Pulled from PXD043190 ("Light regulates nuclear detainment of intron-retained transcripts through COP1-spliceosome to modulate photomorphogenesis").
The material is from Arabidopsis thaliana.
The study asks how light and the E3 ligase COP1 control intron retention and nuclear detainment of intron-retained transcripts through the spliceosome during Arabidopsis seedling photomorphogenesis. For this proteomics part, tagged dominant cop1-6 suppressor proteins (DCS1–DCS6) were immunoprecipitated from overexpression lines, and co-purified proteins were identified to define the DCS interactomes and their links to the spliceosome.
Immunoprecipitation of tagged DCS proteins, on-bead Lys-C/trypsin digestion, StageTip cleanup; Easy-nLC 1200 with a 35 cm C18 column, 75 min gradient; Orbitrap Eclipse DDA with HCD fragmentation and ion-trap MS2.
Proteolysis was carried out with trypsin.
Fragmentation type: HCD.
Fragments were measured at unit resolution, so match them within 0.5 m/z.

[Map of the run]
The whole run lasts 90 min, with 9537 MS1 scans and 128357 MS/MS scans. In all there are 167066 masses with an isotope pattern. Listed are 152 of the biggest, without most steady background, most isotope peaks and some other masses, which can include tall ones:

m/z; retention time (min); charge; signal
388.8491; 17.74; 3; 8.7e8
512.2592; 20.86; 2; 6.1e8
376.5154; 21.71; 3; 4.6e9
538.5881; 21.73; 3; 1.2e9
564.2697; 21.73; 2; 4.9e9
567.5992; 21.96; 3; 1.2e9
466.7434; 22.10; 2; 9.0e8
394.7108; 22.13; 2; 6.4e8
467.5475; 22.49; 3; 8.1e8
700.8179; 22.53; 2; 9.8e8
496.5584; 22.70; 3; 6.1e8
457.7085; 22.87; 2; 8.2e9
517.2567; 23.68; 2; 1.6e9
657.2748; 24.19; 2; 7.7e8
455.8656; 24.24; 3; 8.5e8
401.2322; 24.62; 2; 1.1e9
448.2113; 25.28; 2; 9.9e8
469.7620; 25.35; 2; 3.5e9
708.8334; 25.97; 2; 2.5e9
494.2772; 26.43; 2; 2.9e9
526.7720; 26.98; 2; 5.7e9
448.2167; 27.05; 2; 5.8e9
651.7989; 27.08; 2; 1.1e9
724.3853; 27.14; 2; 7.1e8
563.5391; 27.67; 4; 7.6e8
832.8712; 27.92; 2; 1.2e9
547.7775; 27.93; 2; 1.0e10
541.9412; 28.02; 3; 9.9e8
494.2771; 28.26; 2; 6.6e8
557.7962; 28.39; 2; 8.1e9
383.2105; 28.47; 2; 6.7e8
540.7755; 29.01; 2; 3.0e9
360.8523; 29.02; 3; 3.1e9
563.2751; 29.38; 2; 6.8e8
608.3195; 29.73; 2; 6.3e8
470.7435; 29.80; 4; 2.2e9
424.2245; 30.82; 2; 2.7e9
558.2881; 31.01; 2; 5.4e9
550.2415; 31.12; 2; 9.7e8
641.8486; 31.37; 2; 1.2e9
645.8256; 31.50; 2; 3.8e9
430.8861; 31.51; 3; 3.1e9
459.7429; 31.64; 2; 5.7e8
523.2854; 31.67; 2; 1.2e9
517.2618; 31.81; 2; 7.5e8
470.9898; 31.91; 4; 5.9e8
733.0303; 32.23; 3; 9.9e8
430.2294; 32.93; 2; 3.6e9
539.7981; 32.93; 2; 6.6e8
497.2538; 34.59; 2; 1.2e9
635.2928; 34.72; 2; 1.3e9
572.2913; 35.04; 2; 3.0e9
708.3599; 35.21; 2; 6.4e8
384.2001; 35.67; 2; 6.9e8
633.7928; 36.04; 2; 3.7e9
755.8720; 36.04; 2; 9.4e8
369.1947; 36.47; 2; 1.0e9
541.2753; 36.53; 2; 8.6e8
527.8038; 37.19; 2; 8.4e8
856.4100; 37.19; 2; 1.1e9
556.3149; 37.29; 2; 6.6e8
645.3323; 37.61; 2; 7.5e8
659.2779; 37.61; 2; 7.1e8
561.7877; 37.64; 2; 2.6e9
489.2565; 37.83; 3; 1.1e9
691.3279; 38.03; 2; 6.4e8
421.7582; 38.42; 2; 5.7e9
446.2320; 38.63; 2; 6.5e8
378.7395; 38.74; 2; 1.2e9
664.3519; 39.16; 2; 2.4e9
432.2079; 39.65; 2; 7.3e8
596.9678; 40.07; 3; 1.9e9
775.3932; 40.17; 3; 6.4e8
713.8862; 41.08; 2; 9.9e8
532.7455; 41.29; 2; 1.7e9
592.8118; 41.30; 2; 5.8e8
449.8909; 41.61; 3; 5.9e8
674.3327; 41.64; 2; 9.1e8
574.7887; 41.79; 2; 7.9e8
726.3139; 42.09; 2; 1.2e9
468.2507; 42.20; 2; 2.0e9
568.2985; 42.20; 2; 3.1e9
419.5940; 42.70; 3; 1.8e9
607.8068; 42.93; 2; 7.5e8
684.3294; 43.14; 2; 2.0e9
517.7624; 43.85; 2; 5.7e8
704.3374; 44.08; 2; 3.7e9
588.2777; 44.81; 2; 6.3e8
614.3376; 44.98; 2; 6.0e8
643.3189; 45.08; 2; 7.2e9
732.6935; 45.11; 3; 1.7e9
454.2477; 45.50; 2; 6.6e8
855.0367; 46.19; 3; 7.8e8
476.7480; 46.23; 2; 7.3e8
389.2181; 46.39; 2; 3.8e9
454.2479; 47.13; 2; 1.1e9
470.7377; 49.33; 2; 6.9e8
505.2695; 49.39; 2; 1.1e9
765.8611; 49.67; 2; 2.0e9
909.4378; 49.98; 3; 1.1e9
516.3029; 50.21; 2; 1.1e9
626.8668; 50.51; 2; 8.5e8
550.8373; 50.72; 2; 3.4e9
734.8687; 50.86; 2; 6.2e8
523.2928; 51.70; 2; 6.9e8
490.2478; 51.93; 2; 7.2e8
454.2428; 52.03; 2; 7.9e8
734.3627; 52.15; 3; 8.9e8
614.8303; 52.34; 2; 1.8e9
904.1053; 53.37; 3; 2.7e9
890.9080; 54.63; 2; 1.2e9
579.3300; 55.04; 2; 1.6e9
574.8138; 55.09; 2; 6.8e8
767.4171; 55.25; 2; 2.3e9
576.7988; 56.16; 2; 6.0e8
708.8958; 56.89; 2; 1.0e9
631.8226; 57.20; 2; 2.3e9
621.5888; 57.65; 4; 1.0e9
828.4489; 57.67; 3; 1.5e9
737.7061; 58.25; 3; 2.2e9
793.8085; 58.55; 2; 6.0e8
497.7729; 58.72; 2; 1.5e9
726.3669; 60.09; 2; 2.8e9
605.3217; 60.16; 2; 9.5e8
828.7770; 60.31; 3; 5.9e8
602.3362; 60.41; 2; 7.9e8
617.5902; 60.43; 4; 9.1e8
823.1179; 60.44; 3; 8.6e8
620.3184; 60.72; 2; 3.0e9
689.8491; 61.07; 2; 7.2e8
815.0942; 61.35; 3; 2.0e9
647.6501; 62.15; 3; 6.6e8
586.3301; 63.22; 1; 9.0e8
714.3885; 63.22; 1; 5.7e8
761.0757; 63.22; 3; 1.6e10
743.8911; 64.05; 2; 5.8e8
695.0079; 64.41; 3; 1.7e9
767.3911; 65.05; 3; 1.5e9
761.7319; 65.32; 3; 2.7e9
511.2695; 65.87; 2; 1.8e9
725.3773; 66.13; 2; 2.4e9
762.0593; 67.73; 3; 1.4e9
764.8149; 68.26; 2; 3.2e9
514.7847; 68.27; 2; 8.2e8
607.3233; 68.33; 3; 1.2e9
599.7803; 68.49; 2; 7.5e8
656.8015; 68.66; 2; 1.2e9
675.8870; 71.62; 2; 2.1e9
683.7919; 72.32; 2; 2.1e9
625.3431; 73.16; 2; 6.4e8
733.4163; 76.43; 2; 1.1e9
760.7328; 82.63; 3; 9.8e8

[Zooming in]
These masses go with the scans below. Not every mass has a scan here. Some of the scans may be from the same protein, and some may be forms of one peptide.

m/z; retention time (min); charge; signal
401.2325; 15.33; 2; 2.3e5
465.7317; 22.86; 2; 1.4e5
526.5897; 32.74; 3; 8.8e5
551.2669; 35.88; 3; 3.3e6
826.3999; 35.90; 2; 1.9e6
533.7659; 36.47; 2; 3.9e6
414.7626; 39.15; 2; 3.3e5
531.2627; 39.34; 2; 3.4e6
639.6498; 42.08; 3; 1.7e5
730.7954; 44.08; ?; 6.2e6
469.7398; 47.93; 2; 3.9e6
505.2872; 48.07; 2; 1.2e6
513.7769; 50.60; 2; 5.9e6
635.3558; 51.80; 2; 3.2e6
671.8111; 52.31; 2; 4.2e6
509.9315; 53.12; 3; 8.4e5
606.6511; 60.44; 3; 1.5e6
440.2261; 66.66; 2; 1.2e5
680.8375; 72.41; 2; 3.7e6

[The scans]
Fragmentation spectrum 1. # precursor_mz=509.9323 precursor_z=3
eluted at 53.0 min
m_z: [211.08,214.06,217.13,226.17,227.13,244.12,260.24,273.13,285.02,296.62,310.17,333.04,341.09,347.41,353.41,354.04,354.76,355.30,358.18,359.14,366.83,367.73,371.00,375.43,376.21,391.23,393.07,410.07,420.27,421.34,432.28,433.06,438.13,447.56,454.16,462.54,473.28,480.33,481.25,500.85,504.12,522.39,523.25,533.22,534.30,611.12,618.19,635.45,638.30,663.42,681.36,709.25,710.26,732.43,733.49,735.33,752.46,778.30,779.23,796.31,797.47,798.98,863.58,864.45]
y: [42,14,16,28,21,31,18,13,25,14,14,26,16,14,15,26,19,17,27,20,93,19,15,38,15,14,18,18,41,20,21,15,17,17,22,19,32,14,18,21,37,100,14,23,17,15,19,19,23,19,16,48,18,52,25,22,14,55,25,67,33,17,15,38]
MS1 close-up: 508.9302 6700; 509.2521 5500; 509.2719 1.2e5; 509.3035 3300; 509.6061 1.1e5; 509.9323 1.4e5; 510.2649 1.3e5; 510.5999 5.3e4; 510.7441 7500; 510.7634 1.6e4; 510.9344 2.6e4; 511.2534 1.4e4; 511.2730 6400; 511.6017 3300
Fragment matches: 260.24 = y2; 375.43 = y3; 522.39 = y4; 635.45 = y5; 732.43 = y6; 366.83 = y6++; 273.13 = b3; 638.30 = b6; 709.25 = b7; 355.30 = b7++; 796.31 = b8; 447.56 = b9++; 410.07 = b4 or y7++; 523.25 = y4 M+1; 710.26 = b7 M+1; 733.49 = y6 M+1; 797.47 = b8 M+1
Proposed sequence: GQSHVEASPLFDKL (confident)

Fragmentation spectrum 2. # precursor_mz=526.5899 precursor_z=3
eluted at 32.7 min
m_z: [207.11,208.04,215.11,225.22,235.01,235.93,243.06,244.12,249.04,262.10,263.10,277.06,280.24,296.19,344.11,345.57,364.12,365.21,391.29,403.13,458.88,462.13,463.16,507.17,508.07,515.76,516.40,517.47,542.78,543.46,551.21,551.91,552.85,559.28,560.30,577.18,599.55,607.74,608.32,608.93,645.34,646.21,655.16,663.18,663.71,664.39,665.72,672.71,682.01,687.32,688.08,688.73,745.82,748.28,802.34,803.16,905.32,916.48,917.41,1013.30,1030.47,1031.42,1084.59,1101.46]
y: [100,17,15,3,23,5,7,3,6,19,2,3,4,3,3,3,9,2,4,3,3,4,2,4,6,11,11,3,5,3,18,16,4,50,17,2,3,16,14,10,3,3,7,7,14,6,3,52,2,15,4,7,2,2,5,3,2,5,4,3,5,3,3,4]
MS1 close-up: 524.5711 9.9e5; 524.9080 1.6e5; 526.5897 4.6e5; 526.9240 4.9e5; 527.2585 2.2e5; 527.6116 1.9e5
Fragment matches: 262.10 = y2; 391.29 = y3; 462.13 = y4; 559.28 = y5; 687.32 = y6; 802.34 = y7; 916.48 = y8; 458.88 = y8++; 1030.47 = y9; 515.76 = y9++; 1101.46 = y10; 551.21 = y10++; 607.74 = y11++; 672.71 = y12++; 745.82 = y13++; 235.01 = b2; 364.12 = b3; 207.11 = a2; 663.71 = y12-NH3++ or y12-H2O++; 365.21 = b3 M+1; 560.30 = y5 M+1; 803.16 = y7 M+1; 1031.42 = y9 M+1
Proposed sequence: SFELANNDKPAESR (confident)

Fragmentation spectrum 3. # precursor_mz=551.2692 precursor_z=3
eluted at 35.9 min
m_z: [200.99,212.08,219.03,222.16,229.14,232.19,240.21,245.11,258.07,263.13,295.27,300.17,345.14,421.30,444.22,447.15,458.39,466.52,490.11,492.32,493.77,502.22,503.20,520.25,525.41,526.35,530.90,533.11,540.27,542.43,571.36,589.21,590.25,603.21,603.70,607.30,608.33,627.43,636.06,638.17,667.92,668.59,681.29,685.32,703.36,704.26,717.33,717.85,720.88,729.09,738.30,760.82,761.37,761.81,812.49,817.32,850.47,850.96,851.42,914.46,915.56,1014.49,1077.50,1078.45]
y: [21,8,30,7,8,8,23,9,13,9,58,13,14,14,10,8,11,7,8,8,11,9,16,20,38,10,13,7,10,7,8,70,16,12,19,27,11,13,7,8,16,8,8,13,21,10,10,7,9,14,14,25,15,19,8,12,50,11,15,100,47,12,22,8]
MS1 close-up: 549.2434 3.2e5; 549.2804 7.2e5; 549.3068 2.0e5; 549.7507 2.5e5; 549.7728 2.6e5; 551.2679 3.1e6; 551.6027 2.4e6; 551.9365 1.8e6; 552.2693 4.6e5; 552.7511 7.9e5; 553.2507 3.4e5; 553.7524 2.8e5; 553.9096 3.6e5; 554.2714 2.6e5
Fragment matches: 232.19 = y2; 345.14 = y3; 492.32 = y4; 589.21 = y5; 295.27 = y5++; 703.36 = y6; 817.32 = y7; 914.46 = y8; 1077.50 = y9; 603.21 = y10++; 667.92 = y11++; 717.33 = y12++; 760.82 = y13++; 219.03 = b2; 447.15 = b4; 738.30 = b6; 571.36 = y5-H2O; 685.32 = y6-H2O; 200.99 = b2-H2O; 590.25 = y5 M+1; 704.26 = y6 M+1; 915.56 = y8 M+1; 1078.45 = y9 M+1
Proposed sequence: MSVEKYPNNPM[+15.9949]LGR (confident)

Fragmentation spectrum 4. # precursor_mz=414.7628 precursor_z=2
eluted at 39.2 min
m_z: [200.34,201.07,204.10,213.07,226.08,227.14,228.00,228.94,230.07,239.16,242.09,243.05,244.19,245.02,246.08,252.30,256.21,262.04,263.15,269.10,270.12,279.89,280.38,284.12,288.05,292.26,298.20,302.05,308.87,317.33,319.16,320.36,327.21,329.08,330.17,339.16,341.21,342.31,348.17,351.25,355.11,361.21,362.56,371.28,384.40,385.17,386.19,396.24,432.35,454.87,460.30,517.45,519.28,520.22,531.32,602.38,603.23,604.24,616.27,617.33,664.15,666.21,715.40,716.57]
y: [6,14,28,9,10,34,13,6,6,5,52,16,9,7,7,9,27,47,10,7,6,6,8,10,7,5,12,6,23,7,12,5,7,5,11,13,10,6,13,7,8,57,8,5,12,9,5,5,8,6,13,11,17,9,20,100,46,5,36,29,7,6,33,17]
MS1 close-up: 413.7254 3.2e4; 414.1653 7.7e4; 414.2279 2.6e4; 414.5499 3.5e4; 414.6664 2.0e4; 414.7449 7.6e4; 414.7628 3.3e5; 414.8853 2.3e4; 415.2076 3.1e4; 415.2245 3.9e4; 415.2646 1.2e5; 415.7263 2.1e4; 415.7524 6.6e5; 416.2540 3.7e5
Fragment matches: 262.04 = y2; 361.21 = y3; 460.30 = y4; 531.32 = y5; 602.38 = y6; 715.40 = y7; 227.14 = b2; 298.20 = b3; 351.25 = b4-H2O; 341.21 = a4; 603.23 = y6 M+1; 716.57 = y7 M+1
Proposed sequence: LLAAVVDK (confident)

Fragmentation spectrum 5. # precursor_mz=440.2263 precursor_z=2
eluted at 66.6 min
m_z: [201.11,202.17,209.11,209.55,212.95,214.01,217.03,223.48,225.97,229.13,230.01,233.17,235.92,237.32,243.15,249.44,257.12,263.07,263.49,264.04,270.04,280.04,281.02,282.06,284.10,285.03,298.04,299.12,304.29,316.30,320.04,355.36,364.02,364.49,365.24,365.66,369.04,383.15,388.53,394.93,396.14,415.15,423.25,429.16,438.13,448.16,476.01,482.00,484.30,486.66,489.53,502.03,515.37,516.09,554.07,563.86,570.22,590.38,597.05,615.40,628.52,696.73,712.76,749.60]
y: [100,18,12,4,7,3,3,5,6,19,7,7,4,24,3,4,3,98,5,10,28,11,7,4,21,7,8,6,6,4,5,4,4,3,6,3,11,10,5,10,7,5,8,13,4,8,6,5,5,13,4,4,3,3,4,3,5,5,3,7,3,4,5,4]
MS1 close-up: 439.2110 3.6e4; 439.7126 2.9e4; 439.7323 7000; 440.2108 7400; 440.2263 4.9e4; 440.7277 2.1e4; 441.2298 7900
Fragment matches: 263.07 = y2; 229.13 = b2; 415.15 = b4; 298.04 = b3-H2O; 201.11 = a2
Proposed sequence: DISVTTPF (fairly confident)

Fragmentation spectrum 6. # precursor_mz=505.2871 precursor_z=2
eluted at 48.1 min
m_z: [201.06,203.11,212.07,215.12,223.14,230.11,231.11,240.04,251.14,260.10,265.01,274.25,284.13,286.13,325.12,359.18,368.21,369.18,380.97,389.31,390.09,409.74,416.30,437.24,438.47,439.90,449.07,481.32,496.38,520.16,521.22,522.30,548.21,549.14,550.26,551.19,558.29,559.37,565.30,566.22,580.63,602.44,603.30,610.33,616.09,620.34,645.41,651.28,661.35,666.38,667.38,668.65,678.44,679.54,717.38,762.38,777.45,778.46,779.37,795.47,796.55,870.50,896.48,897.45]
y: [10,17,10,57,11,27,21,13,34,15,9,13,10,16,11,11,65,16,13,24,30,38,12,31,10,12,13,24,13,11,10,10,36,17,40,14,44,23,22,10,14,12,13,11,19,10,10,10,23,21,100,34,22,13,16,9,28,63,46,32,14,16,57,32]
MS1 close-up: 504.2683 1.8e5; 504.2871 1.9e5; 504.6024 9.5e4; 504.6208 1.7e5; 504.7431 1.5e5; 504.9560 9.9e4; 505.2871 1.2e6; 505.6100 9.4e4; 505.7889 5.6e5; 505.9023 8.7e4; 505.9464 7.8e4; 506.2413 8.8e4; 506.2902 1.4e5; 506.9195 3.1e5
Fragment matches: 368.21 = y3; 481.32 = y4; 610.33 = y5; 667.38 = y6; 795.47 = y7; 896.48 = y8; 215.12 = b2; 777.45 = y7-H2O; 762.38 = b7-NH3; 496.38 = precursor-H2O++; 369.18 = y3 M+1; 796.55 = y7 M+1; 897.45 = y8 M+1
Proposed sequence: ITQGEIHLV (confident)

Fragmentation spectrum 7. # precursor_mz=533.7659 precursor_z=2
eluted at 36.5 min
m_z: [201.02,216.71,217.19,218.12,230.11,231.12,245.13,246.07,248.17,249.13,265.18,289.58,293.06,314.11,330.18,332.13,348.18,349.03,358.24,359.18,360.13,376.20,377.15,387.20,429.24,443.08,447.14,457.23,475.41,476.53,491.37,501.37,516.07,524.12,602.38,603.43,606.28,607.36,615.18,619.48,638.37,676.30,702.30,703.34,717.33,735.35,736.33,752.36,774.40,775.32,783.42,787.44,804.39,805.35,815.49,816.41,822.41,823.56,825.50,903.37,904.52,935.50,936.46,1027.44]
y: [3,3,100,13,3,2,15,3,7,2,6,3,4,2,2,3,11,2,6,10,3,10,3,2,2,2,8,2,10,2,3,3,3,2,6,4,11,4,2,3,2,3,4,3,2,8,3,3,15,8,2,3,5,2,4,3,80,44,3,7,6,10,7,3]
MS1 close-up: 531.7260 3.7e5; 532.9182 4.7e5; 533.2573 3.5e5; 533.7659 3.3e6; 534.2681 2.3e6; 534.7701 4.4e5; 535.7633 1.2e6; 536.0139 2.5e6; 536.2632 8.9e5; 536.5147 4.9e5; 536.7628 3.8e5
Fragment matches: 248.17 = y2; 376.20 = y3; 475.41 = y4; 606.28 = y5; 735.35 = y6; 822.41 = y7; 935.50 = y8; 245.13 = b2; 332.13 = b3; 230.11 = y2-H2O; 358.24 = y3-H2O; 457.23 = y4-H2O; 717.33 = y6-H2O; 804.39 = y7-H2O; 314.11 = b3-H2O; 903.37 = b8-NH3; 217.19 = a2; 359.18 = y3-NH3 or y6-H2O++; 377.15 = y3 M+1; 476.53 = y4 M+1; 607.36 = y5 M+1; 736.33 = y6 M+1; 823.56 = y7 M+1; 936.46 = y8 M+1
Proposed sequence: MISEMVQTK (confident)

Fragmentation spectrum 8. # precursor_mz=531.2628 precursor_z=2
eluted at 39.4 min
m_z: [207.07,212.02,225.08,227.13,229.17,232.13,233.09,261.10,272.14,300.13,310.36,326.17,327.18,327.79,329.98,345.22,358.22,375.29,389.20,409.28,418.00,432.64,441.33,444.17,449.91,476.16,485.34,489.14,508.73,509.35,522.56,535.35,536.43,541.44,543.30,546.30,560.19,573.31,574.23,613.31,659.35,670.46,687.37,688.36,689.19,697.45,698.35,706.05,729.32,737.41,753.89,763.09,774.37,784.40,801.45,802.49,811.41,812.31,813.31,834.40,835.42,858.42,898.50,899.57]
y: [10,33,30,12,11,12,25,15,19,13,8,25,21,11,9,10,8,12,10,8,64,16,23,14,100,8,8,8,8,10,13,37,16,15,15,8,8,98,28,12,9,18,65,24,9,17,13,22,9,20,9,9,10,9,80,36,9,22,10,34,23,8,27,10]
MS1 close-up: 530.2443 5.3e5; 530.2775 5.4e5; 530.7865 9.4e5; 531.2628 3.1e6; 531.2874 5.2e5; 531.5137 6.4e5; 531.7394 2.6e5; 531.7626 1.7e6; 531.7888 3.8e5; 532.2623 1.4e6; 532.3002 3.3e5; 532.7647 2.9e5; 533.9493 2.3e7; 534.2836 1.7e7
Fragment matches: 232.13 = y2; 345.22 = y3; 476.16 = y4; 573.31 = y5; 687.37 = y6; 801.45 = y7; 898.50 = y8; 449.91 = y8++; 261.10 = b2; 375.29 = b3; 489.14 = b4; 358.22 = b3-NH3; 812.31 = b7-H2O; 233.09 = a2; 522.56 = precursor-H2O++; 574.23 = y5 M+1; 688.36 = y6 M+1; 802.49 = y7 M+1; 813.31 = b7-H2O M+1; 899.57 = y8 M+1
Proposed sequence: YPNNPMLGR (confident)

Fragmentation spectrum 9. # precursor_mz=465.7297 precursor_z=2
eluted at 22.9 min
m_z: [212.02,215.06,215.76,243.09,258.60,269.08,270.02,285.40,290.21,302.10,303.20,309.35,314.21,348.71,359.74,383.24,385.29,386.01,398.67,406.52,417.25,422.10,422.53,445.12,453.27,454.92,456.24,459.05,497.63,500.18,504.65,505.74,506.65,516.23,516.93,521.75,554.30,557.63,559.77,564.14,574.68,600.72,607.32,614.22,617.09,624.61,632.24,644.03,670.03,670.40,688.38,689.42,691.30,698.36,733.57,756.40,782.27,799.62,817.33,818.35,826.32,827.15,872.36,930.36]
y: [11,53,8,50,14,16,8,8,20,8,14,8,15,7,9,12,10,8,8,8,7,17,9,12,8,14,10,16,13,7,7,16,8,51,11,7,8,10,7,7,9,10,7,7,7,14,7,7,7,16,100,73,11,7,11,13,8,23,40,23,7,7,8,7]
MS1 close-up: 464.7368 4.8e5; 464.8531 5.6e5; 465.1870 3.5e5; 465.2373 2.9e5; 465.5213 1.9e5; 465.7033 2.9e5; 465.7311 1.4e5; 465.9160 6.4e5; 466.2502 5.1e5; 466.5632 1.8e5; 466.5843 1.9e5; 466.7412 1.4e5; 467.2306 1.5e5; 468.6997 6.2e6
Fragment matches: 290.21 = y2; 516.23 = y4; 309.35 = y5++; 688.38 = y6; 817.33 = y7; 243.09 = b2; 314.21 = b3; 756.40 = b7; 670.40 = y6-H2O; 215.06 = a2; 818.35 = y7 M+1
Proposed sequence: IEATPEDR (confident)

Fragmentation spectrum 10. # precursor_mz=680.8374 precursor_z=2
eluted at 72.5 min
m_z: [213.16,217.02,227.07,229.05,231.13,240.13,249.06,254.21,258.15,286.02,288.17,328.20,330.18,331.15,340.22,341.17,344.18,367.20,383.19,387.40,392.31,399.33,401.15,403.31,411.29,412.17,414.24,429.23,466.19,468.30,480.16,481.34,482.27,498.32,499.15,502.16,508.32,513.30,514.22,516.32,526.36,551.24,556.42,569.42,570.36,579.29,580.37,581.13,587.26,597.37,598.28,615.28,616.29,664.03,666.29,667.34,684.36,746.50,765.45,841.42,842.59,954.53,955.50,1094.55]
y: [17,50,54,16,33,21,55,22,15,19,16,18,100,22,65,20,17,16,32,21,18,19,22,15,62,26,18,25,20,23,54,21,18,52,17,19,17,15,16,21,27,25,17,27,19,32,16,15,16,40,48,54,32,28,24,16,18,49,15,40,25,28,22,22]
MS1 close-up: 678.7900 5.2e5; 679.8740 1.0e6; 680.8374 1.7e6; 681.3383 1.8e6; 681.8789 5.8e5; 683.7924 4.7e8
Fragment matches: 249.06 = y2; 746.50 = y7; 217.02 = b2; 330.18 = b3; 429.23 = b4; 615.28 = b6; 841.42 = b8; 954.53 = b9; 231.13 = y2-H2O; 411.29 = b4-H2O; 468.30 = b5-H2O; 1094.55 = b11-H2O; 401.15 = a4; 587.26 = a6; 684.36 = a7; 842.59 = b8 M+1
Proposed sequence: TDLVGEPELASVM (confident)

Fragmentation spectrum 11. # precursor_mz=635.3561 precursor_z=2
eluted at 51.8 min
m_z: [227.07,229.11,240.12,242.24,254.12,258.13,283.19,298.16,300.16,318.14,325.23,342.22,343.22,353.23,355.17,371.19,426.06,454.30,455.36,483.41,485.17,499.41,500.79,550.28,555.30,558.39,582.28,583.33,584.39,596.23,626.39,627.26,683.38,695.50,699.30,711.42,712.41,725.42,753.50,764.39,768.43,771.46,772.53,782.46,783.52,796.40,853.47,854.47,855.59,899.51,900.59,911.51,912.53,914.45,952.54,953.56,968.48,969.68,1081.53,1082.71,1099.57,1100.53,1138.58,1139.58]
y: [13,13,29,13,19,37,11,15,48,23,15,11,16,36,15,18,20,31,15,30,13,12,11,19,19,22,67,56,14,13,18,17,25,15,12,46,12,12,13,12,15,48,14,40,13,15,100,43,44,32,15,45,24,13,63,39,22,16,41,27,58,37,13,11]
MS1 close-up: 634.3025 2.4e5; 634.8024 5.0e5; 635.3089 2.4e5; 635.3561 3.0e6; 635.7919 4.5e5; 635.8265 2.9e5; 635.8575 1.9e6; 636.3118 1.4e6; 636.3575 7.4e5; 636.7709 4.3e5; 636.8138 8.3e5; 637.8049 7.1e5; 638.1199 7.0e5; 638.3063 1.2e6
Fragment matches: 318.14 = y3; 771.46 = y8; 899.51 = y9; 1099.57 = y11; 550.28 = y11++; 258.13 = b3; 371.19 = b4; 499.41 = b5; 596.23 = b6; 725.42 = b7; 796.40 = b8; 853.47 = b9; 952.54 = b10; 1081.53 = b11; 1138.58 = b12; 300.16 = y3-H2O; 240.12 = b3-H2O; 353.23 = b4-H2O; 343.22 = a4; 768.43 = a8; 626.39 = precursor-H2O++; 772.53 = y8 M+1; 854.47 = b9 M+1; 900.59 = y9 M+1; 953.56 = b10 M+1; 1082.71 = b11 M+1; 1100.53 = y11 M+1; 1139.58 = b12 M+1
Proposed sequence: AVSIKPEAGVEGL (confident)

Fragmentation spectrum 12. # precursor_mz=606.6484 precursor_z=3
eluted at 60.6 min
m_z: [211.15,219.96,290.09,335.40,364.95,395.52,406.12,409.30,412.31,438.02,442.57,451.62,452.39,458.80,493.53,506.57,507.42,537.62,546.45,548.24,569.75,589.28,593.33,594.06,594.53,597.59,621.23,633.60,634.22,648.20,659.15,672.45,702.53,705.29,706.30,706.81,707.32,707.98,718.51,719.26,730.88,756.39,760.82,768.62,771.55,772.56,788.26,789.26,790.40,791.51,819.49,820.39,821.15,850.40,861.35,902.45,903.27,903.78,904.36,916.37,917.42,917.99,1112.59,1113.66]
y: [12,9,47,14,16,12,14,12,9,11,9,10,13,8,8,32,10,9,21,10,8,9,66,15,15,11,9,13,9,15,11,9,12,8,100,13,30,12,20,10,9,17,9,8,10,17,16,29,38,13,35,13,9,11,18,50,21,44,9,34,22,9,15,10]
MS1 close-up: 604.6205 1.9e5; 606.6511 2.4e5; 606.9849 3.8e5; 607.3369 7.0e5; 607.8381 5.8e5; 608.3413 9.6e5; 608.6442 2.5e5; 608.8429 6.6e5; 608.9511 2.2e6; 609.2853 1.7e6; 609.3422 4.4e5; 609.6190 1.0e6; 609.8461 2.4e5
Fragment matches: 290.09 = y2; 593.33 = y5; 706.30 = y6; 819.49 = y7; 916.37 = y8; 458.80 = y8++; 902.45 = b8; 451.62 = b8++; 1112.59 = b10; 789.26 = b7 or y14++; 820.39 = y7 M+1; 903.27 = b8 M+1; 917.42 = y8 M+1; 1113.66 = b10 M+1
Proposed sequence: KLAETMDLPIISTDDR (confident)

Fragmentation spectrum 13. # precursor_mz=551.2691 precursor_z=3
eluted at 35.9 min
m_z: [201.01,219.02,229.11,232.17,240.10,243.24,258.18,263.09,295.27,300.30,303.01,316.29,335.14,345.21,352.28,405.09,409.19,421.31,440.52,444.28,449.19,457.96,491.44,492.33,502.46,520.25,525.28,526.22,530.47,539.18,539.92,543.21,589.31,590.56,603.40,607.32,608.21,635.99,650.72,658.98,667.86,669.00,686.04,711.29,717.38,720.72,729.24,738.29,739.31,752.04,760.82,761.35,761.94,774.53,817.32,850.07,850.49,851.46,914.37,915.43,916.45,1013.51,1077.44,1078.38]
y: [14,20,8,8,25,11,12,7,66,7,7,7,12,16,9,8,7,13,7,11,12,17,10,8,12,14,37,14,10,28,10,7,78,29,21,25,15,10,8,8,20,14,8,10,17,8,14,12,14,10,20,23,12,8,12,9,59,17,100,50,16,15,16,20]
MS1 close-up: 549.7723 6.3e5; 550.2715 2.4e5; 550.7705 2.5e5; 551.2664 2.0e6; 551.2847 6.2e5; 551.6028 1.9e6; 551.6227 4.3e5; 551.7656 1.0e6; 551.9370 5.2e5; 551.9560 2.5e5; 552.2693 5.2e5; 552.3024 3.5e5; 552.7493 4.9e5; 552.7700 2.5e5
Same precursor as scan 3 and at about the same time. Recurring here: that scan's y5, y5++, y7, y8, y9, y10++, y11++ and y12++.
Fragment matches: 232.17 = y2; 345.21 = y3; 589.31 = y5; 295.27 = y5++; 352.28 = y6++; 817.32 = y7; 914.37 = y8; 457.96 = y8++; 1077.44 = y9; 539.18 = y9++; 603.40 = y10++; 667.86 = y11++; 717.38 = y12++; 761.35 = y13++; 219.02 = b2; 738.29 = b6; 711.29 = b12++; 739.31 = b13++; 658.98 = y11-H2O++; 201.01 = b2-H2O; 915.43 = y8 M+1
Proposed sequence: MSVEKYPNNPM[+15.9949]LGR (confident)

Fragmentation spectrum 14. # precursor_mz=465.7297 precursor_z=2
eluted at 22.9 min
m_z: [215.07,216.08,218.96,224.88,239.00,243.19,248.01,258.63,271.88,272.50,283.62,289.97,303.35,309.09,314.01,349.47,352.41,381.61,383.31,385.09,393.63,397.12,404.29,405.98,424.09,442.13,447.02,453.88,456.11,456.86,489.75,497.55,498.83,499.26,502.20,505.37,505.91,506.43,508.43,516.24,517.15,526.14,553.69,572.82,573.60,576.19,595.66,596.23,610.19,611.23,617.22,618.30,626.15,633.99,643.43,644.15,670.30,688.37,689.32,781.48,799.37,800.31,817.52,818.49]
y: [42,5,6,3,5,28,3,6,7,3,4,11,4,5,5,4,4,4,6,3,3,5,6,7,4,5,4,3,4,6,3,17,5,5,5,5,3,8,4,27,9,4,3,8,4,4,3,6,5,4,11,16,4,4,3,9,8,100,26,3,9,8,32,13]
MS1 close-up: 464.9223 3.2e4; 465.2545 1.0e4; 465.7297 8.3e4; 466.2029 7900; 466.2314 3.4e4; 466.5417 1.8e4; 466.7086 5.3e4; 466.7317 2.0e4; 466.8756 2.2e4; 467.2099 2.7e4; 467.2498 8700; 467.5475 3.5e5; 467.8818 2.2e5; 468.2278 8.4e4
The same precursor as scan 9 and at about the same time. Recurring here: that scan's b2, y2, y4, y6 and y7.
Fragment matches: 289.97 = y2; 516.24 = y4; 617.22 = y5; 688.37 = y6; 817.52 = y7; 243.19 = b2; 499.26 = y4-NH3; 670.30 = y6-H2O; 799.37 = y7-H2O; 215.07 = a2; 517.15 = y4 M+1; 689.32 = y6 M+1; 818.49 = y7 M+1
Proposed sequence: IEATPEDR (confident)

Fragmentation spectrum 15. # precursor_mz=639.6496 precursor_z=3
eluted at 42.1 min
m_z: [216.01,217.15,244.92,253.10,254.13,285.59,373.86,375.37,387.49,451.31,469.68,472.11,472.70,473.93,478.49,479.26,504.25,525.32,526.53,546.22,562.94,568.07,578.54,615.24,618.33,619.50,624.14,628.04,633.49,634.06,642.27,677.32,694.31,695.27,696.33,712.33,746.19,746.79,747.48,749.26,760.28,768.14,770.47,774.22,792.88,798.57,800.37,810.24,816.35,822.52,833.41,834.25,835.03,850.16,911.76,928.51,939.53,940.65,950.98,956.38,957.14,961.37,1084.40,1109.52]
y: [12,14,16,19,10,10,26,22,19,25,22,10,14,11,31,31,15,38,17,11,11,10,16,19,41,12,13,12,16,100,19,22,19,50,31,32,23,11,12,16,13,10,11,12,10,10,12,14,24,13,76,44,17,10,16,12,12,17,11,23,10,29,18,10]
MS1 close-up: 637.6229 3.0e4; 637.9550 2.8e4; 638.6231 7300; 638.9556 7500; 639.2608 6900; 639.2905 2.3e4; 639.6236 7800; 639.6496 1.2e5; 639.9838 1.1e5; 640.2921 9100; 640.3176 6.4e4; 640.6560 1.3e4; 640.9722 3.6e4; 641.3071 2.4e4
Fragment matches: 375.37 = y3; 504.25 = y4; 618.33 = y5; 746.19 = y6; 373.86 = y6++; 833.41 = y7; 961.37 = y8; 568.07 = b4; 712.33 = b6; 956.38 = b8; 478.49 = b8++; 1084.40 = b9; 822.52 = b14++; 816.35 = y7-NH3; 694.31 = b6-H2O; 695.27 = b6-NH3; 619.50 = y5 M+1; 834.25 = y7 M+1
Proposed sequence: QWRPGSPFQSQNETVR (confident)

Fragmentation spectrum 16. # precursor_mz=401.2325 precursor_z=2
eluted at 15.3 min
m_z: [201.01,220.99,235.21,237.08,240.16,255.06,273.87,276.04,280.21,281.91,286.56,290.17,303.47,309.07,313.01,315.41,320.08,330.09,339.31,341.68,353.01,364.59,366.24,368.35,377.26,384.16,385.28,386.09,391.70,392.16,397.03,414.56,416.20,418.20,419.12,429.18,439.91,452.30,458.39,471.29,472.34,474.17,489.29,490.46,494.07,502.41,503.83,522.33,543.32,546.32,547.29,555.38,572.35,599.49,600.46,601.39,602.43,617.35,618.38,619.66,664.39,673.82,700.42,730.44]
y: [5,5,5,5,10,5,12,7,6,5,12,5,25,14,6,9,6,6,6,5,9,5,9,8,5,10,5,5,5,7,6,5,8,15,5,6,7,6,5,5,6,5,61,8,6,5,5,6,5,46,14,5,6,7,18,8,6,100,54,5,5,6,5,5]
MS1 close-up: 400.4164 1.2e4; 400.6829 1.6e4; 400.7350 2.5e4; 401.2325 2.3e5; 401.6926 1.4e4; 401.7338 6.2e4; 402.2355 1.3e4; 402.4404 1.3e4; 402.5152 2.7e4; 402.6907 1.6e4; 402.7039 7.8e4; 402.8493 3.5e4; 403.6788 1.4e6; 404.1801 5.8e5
Fragment matches: 418.20 = y3; 489.29 = y4; 546.32 = y5; 273.87 = y5++; 617.35 = y6; 730.44 = y7; 384.16 = b5; 366.24 = b5-H2O; 419.12 = y3 M+1; 490.46 = y4 M+1; 547.29 = y5 M+1; 618.38 = y6 M+1
Proposed sequence: AIAGADRK (confident)

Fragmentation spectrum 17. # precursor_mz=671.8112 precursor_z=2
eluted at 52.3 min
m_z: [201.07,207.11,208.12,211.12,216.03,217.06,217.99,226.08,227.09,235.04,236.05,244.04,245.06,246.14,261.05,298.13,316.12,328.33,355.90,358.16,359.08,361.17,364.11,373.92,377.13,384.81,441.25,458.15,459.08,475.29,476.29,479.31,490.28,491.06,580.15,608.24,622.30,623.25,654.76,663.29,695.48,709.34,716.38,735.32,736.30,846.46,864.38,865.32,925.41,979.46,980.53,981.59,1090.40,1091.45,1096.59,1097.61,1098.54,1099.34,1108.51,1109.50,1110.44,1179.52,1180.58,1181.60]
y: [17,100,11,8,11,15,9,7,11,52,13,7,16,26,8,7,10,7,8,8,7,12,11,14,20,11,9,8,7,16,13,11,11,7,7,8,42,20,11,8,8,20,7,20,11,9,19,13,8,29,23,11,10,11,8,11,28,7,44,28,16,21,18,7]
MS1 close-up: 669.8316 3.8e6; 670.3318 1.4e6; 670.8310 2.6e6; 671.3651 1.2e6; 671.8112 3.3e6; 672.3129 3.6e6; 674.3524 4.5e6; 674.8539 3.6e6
Fragment matches: 246.14 = y2; 361.17 = y3; 475.29 = y4; 622.30 = y5; 735.32 = y6; 864.38 = y7; 979.46 = y8; 490.28 = y8++; 1108.51 = y9; 1179.52 = y10; 235.04 = b2; 364.11 = b3; 608.24 = b5; 458.15 = y4-NH3; 1091.45 = y9-NH3; 217.06 = b2-H2O; 207.11 = a2; 580.15 = a5; 623.25 = y5 M+1; 736.30 = y6 M+1; 865.32 = y7 M+1; 980.53 = y8 M+1; 1109.50 = y9 M+1; 1180.58 = y10 M+1
Proposed sequence: YAEDEIFNDVK (confident)

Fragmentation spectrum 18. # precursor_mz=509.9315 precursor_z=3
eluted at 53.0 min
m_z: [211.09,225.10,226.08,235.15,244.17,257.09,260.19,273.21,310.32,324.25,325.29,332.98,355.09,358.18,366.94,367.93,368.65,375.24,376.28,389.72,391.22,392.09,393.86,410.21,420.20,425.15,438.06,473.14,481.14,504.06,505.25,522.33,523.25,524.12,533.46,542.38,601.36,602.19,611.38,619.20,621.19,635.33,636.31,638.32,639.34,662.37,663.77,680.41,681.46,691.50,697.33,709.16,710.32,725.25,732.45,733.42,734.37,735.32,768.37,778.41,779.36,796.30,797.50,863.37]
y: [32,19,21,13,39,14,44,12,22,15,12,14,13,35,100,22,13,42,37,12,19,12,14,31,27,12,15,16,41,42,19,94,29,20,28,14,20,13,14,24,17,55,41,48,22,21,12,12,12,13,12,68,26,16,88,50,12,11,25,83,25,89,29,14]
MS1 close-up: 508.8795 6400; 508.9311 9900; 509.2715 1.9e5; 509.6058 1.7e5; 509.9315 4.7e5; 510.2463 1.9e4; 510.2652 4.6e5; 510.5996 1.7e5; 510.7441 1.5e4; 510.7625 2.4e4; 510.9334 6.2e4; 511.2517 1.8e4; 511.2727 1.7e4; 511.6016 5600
Same precursor as scan 1 and at about the same time. Shared peaks include scan 1's b7++, b8, y2, y3, y4, y5, y6 and y6++.
Fragment matches: 260.19 = y2; 375.24 = y3; 522.33 = y4; 635.33 = y5; 732.45 = y6; 366.94 = y6++; 273.21 = b3; 638.32 = b6; 355.09 = b7++; 796.30 = b8; 410.21 = b4 or y7++; 523.25 = y4 M+1; 639.34 = b6 M+1; 733.42 = y6 M+1
Proposed sequence: GQSHVEASPLFDKL (confident)

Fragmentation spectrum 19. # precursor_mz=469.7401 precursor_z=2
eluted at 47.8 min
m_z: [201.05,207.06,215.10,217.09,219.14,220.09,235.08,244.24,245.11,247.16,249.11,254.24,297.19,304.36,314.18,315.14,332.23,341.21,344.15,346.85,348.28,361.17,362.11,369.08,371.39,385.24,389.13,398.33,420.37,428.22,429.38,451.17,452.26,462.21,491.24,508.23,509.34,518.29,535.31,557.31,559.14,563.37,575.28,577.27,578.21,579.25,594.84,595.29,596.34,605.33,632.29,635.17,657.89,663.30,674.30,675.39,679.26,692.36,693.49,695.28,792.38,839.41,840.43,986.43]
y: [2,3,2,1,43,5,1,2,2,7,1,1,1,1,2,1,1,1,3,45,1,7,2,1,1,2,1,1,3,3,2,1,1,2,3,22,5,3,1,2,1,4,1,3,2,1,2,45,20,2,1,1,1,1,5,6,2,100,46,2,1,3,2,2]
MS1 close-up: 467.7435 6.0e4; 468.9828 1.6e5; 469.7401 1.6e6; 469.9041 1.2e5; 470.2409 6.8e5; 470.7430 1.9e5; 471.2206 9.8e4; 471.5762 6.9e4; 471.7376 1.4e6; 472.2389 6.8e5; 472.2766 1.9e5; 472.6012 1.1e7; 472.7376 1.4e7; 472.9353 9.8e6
Fragment matches: 361.17 = y3; 508.23 = y4; 595.29 = y5; 692.36 = y6; 346.85 = y6++; 839.41 = y7; 420.37 = y7++; 247.16 = b2; 491.24 = y4-NH3; 577.27 = y5-H2O; 674.30 = y6-H2O; 675.39 = y6-NH3; 219.14 = a2; 362.11 = y3 M+1; 509.34 = y4 M+1; 596.34 = y5 M+1; 693.49 = y6 M+1; 840.43 = y7 M+1
Proposed sequence: VFPSFGER (confident)

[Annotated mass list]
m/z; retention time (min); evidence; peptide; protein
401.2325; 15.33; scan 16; AIAGADRK; hypothetical protein (A0A7G2DYR0)
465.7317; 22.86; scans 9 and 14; IEATPEDR; Thioredoxin superfamily protein (Q8L5Y8)
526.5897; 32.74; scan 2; SFELANNDKPAESR; a variant or close relative of Importin N-terminal domain-containing protein (A0A654F5A9)
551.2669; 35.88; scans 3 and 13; MSVEKYPNNPM[+15.9949]LGR; LACS4
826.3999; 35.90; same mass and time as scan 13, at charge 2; MSVEKYPNNPM[+15.9949]LGR; LACS4
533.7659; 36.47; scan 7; MISEMVQTK; At1g15730/F7H2_7 (Q9LMR1)
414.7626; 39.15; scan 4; LLAAVVDK; NusB/RsmB/TIM44 domain-containing protein (A0A654FSY8)
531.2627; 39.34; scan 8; YPNNPMLGR; LACS4
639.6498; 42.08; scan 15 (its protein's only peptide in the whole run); QWRPGSPFQSQNETVR; Similarity to transcription regulator (Q9FK48) (rests on one peptide)
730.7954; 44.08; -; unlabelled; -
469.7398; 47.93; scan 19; VFPSFGER; OASB (or a close relative)
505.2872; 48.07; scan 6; ITQGEIHLV; OST1A
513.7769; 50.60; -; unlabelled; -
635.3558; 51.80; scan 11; AVSIKPEAGVEGL; OASB
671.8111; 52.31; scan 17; YAEDEIFNDVK; At1g15730/F7H2_7 (Q9LMR1)
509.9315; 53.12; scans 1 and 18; GQSHVEASPLFDKL; LACS4
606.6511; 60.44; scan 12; KLAETMDLPIISTDDR; Importin N-terminal domain-containing protein (A0A654F5A9)
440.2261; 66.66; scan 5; DISVTTPF; OST1A
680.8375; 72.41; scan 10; TDLVGEPELASVM; At1g15730/F7H2_7 (Q9LMR1)

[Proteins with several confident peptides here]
- Scans 1, 3, 8, 13 and 18: 3 peptides of Long chain acyl-CoA synthetase 4 (LACS4, Q9T0A0). These scans cover residues 53-66 and 362-375 of its 666 residues.
- Scans 2 and 12: 2 peptides of Importin N-terminal domain-containing protein (AN1_LOCUS12188, A0A654F5A9) or of its close relatives.
- Scans 5 and 6: 2 peptides of Dolichyl-diphosphooligosaccharide--protein glycosyltransferase subunit 1A (OST1A, Q9SFX3). These scans cover residues 145-153 and 379-386 of its 614 residues.
- Scans 7, 10 and 17: 3 peptides of At1g15730/F7H2_7 (At1g15730, Q9LMR1). These scans cover residues 167-175, 200-210 and 254-266 of its 448 residues.
- Scans 11 and 19: 2 peptides of Cysteine synthase, chloroplastic/chromoplastic (OASB, P47999). These scans cover residues 61-73 and 364-371 of its 392 residues. 1 of the peptides could also come from a close relative.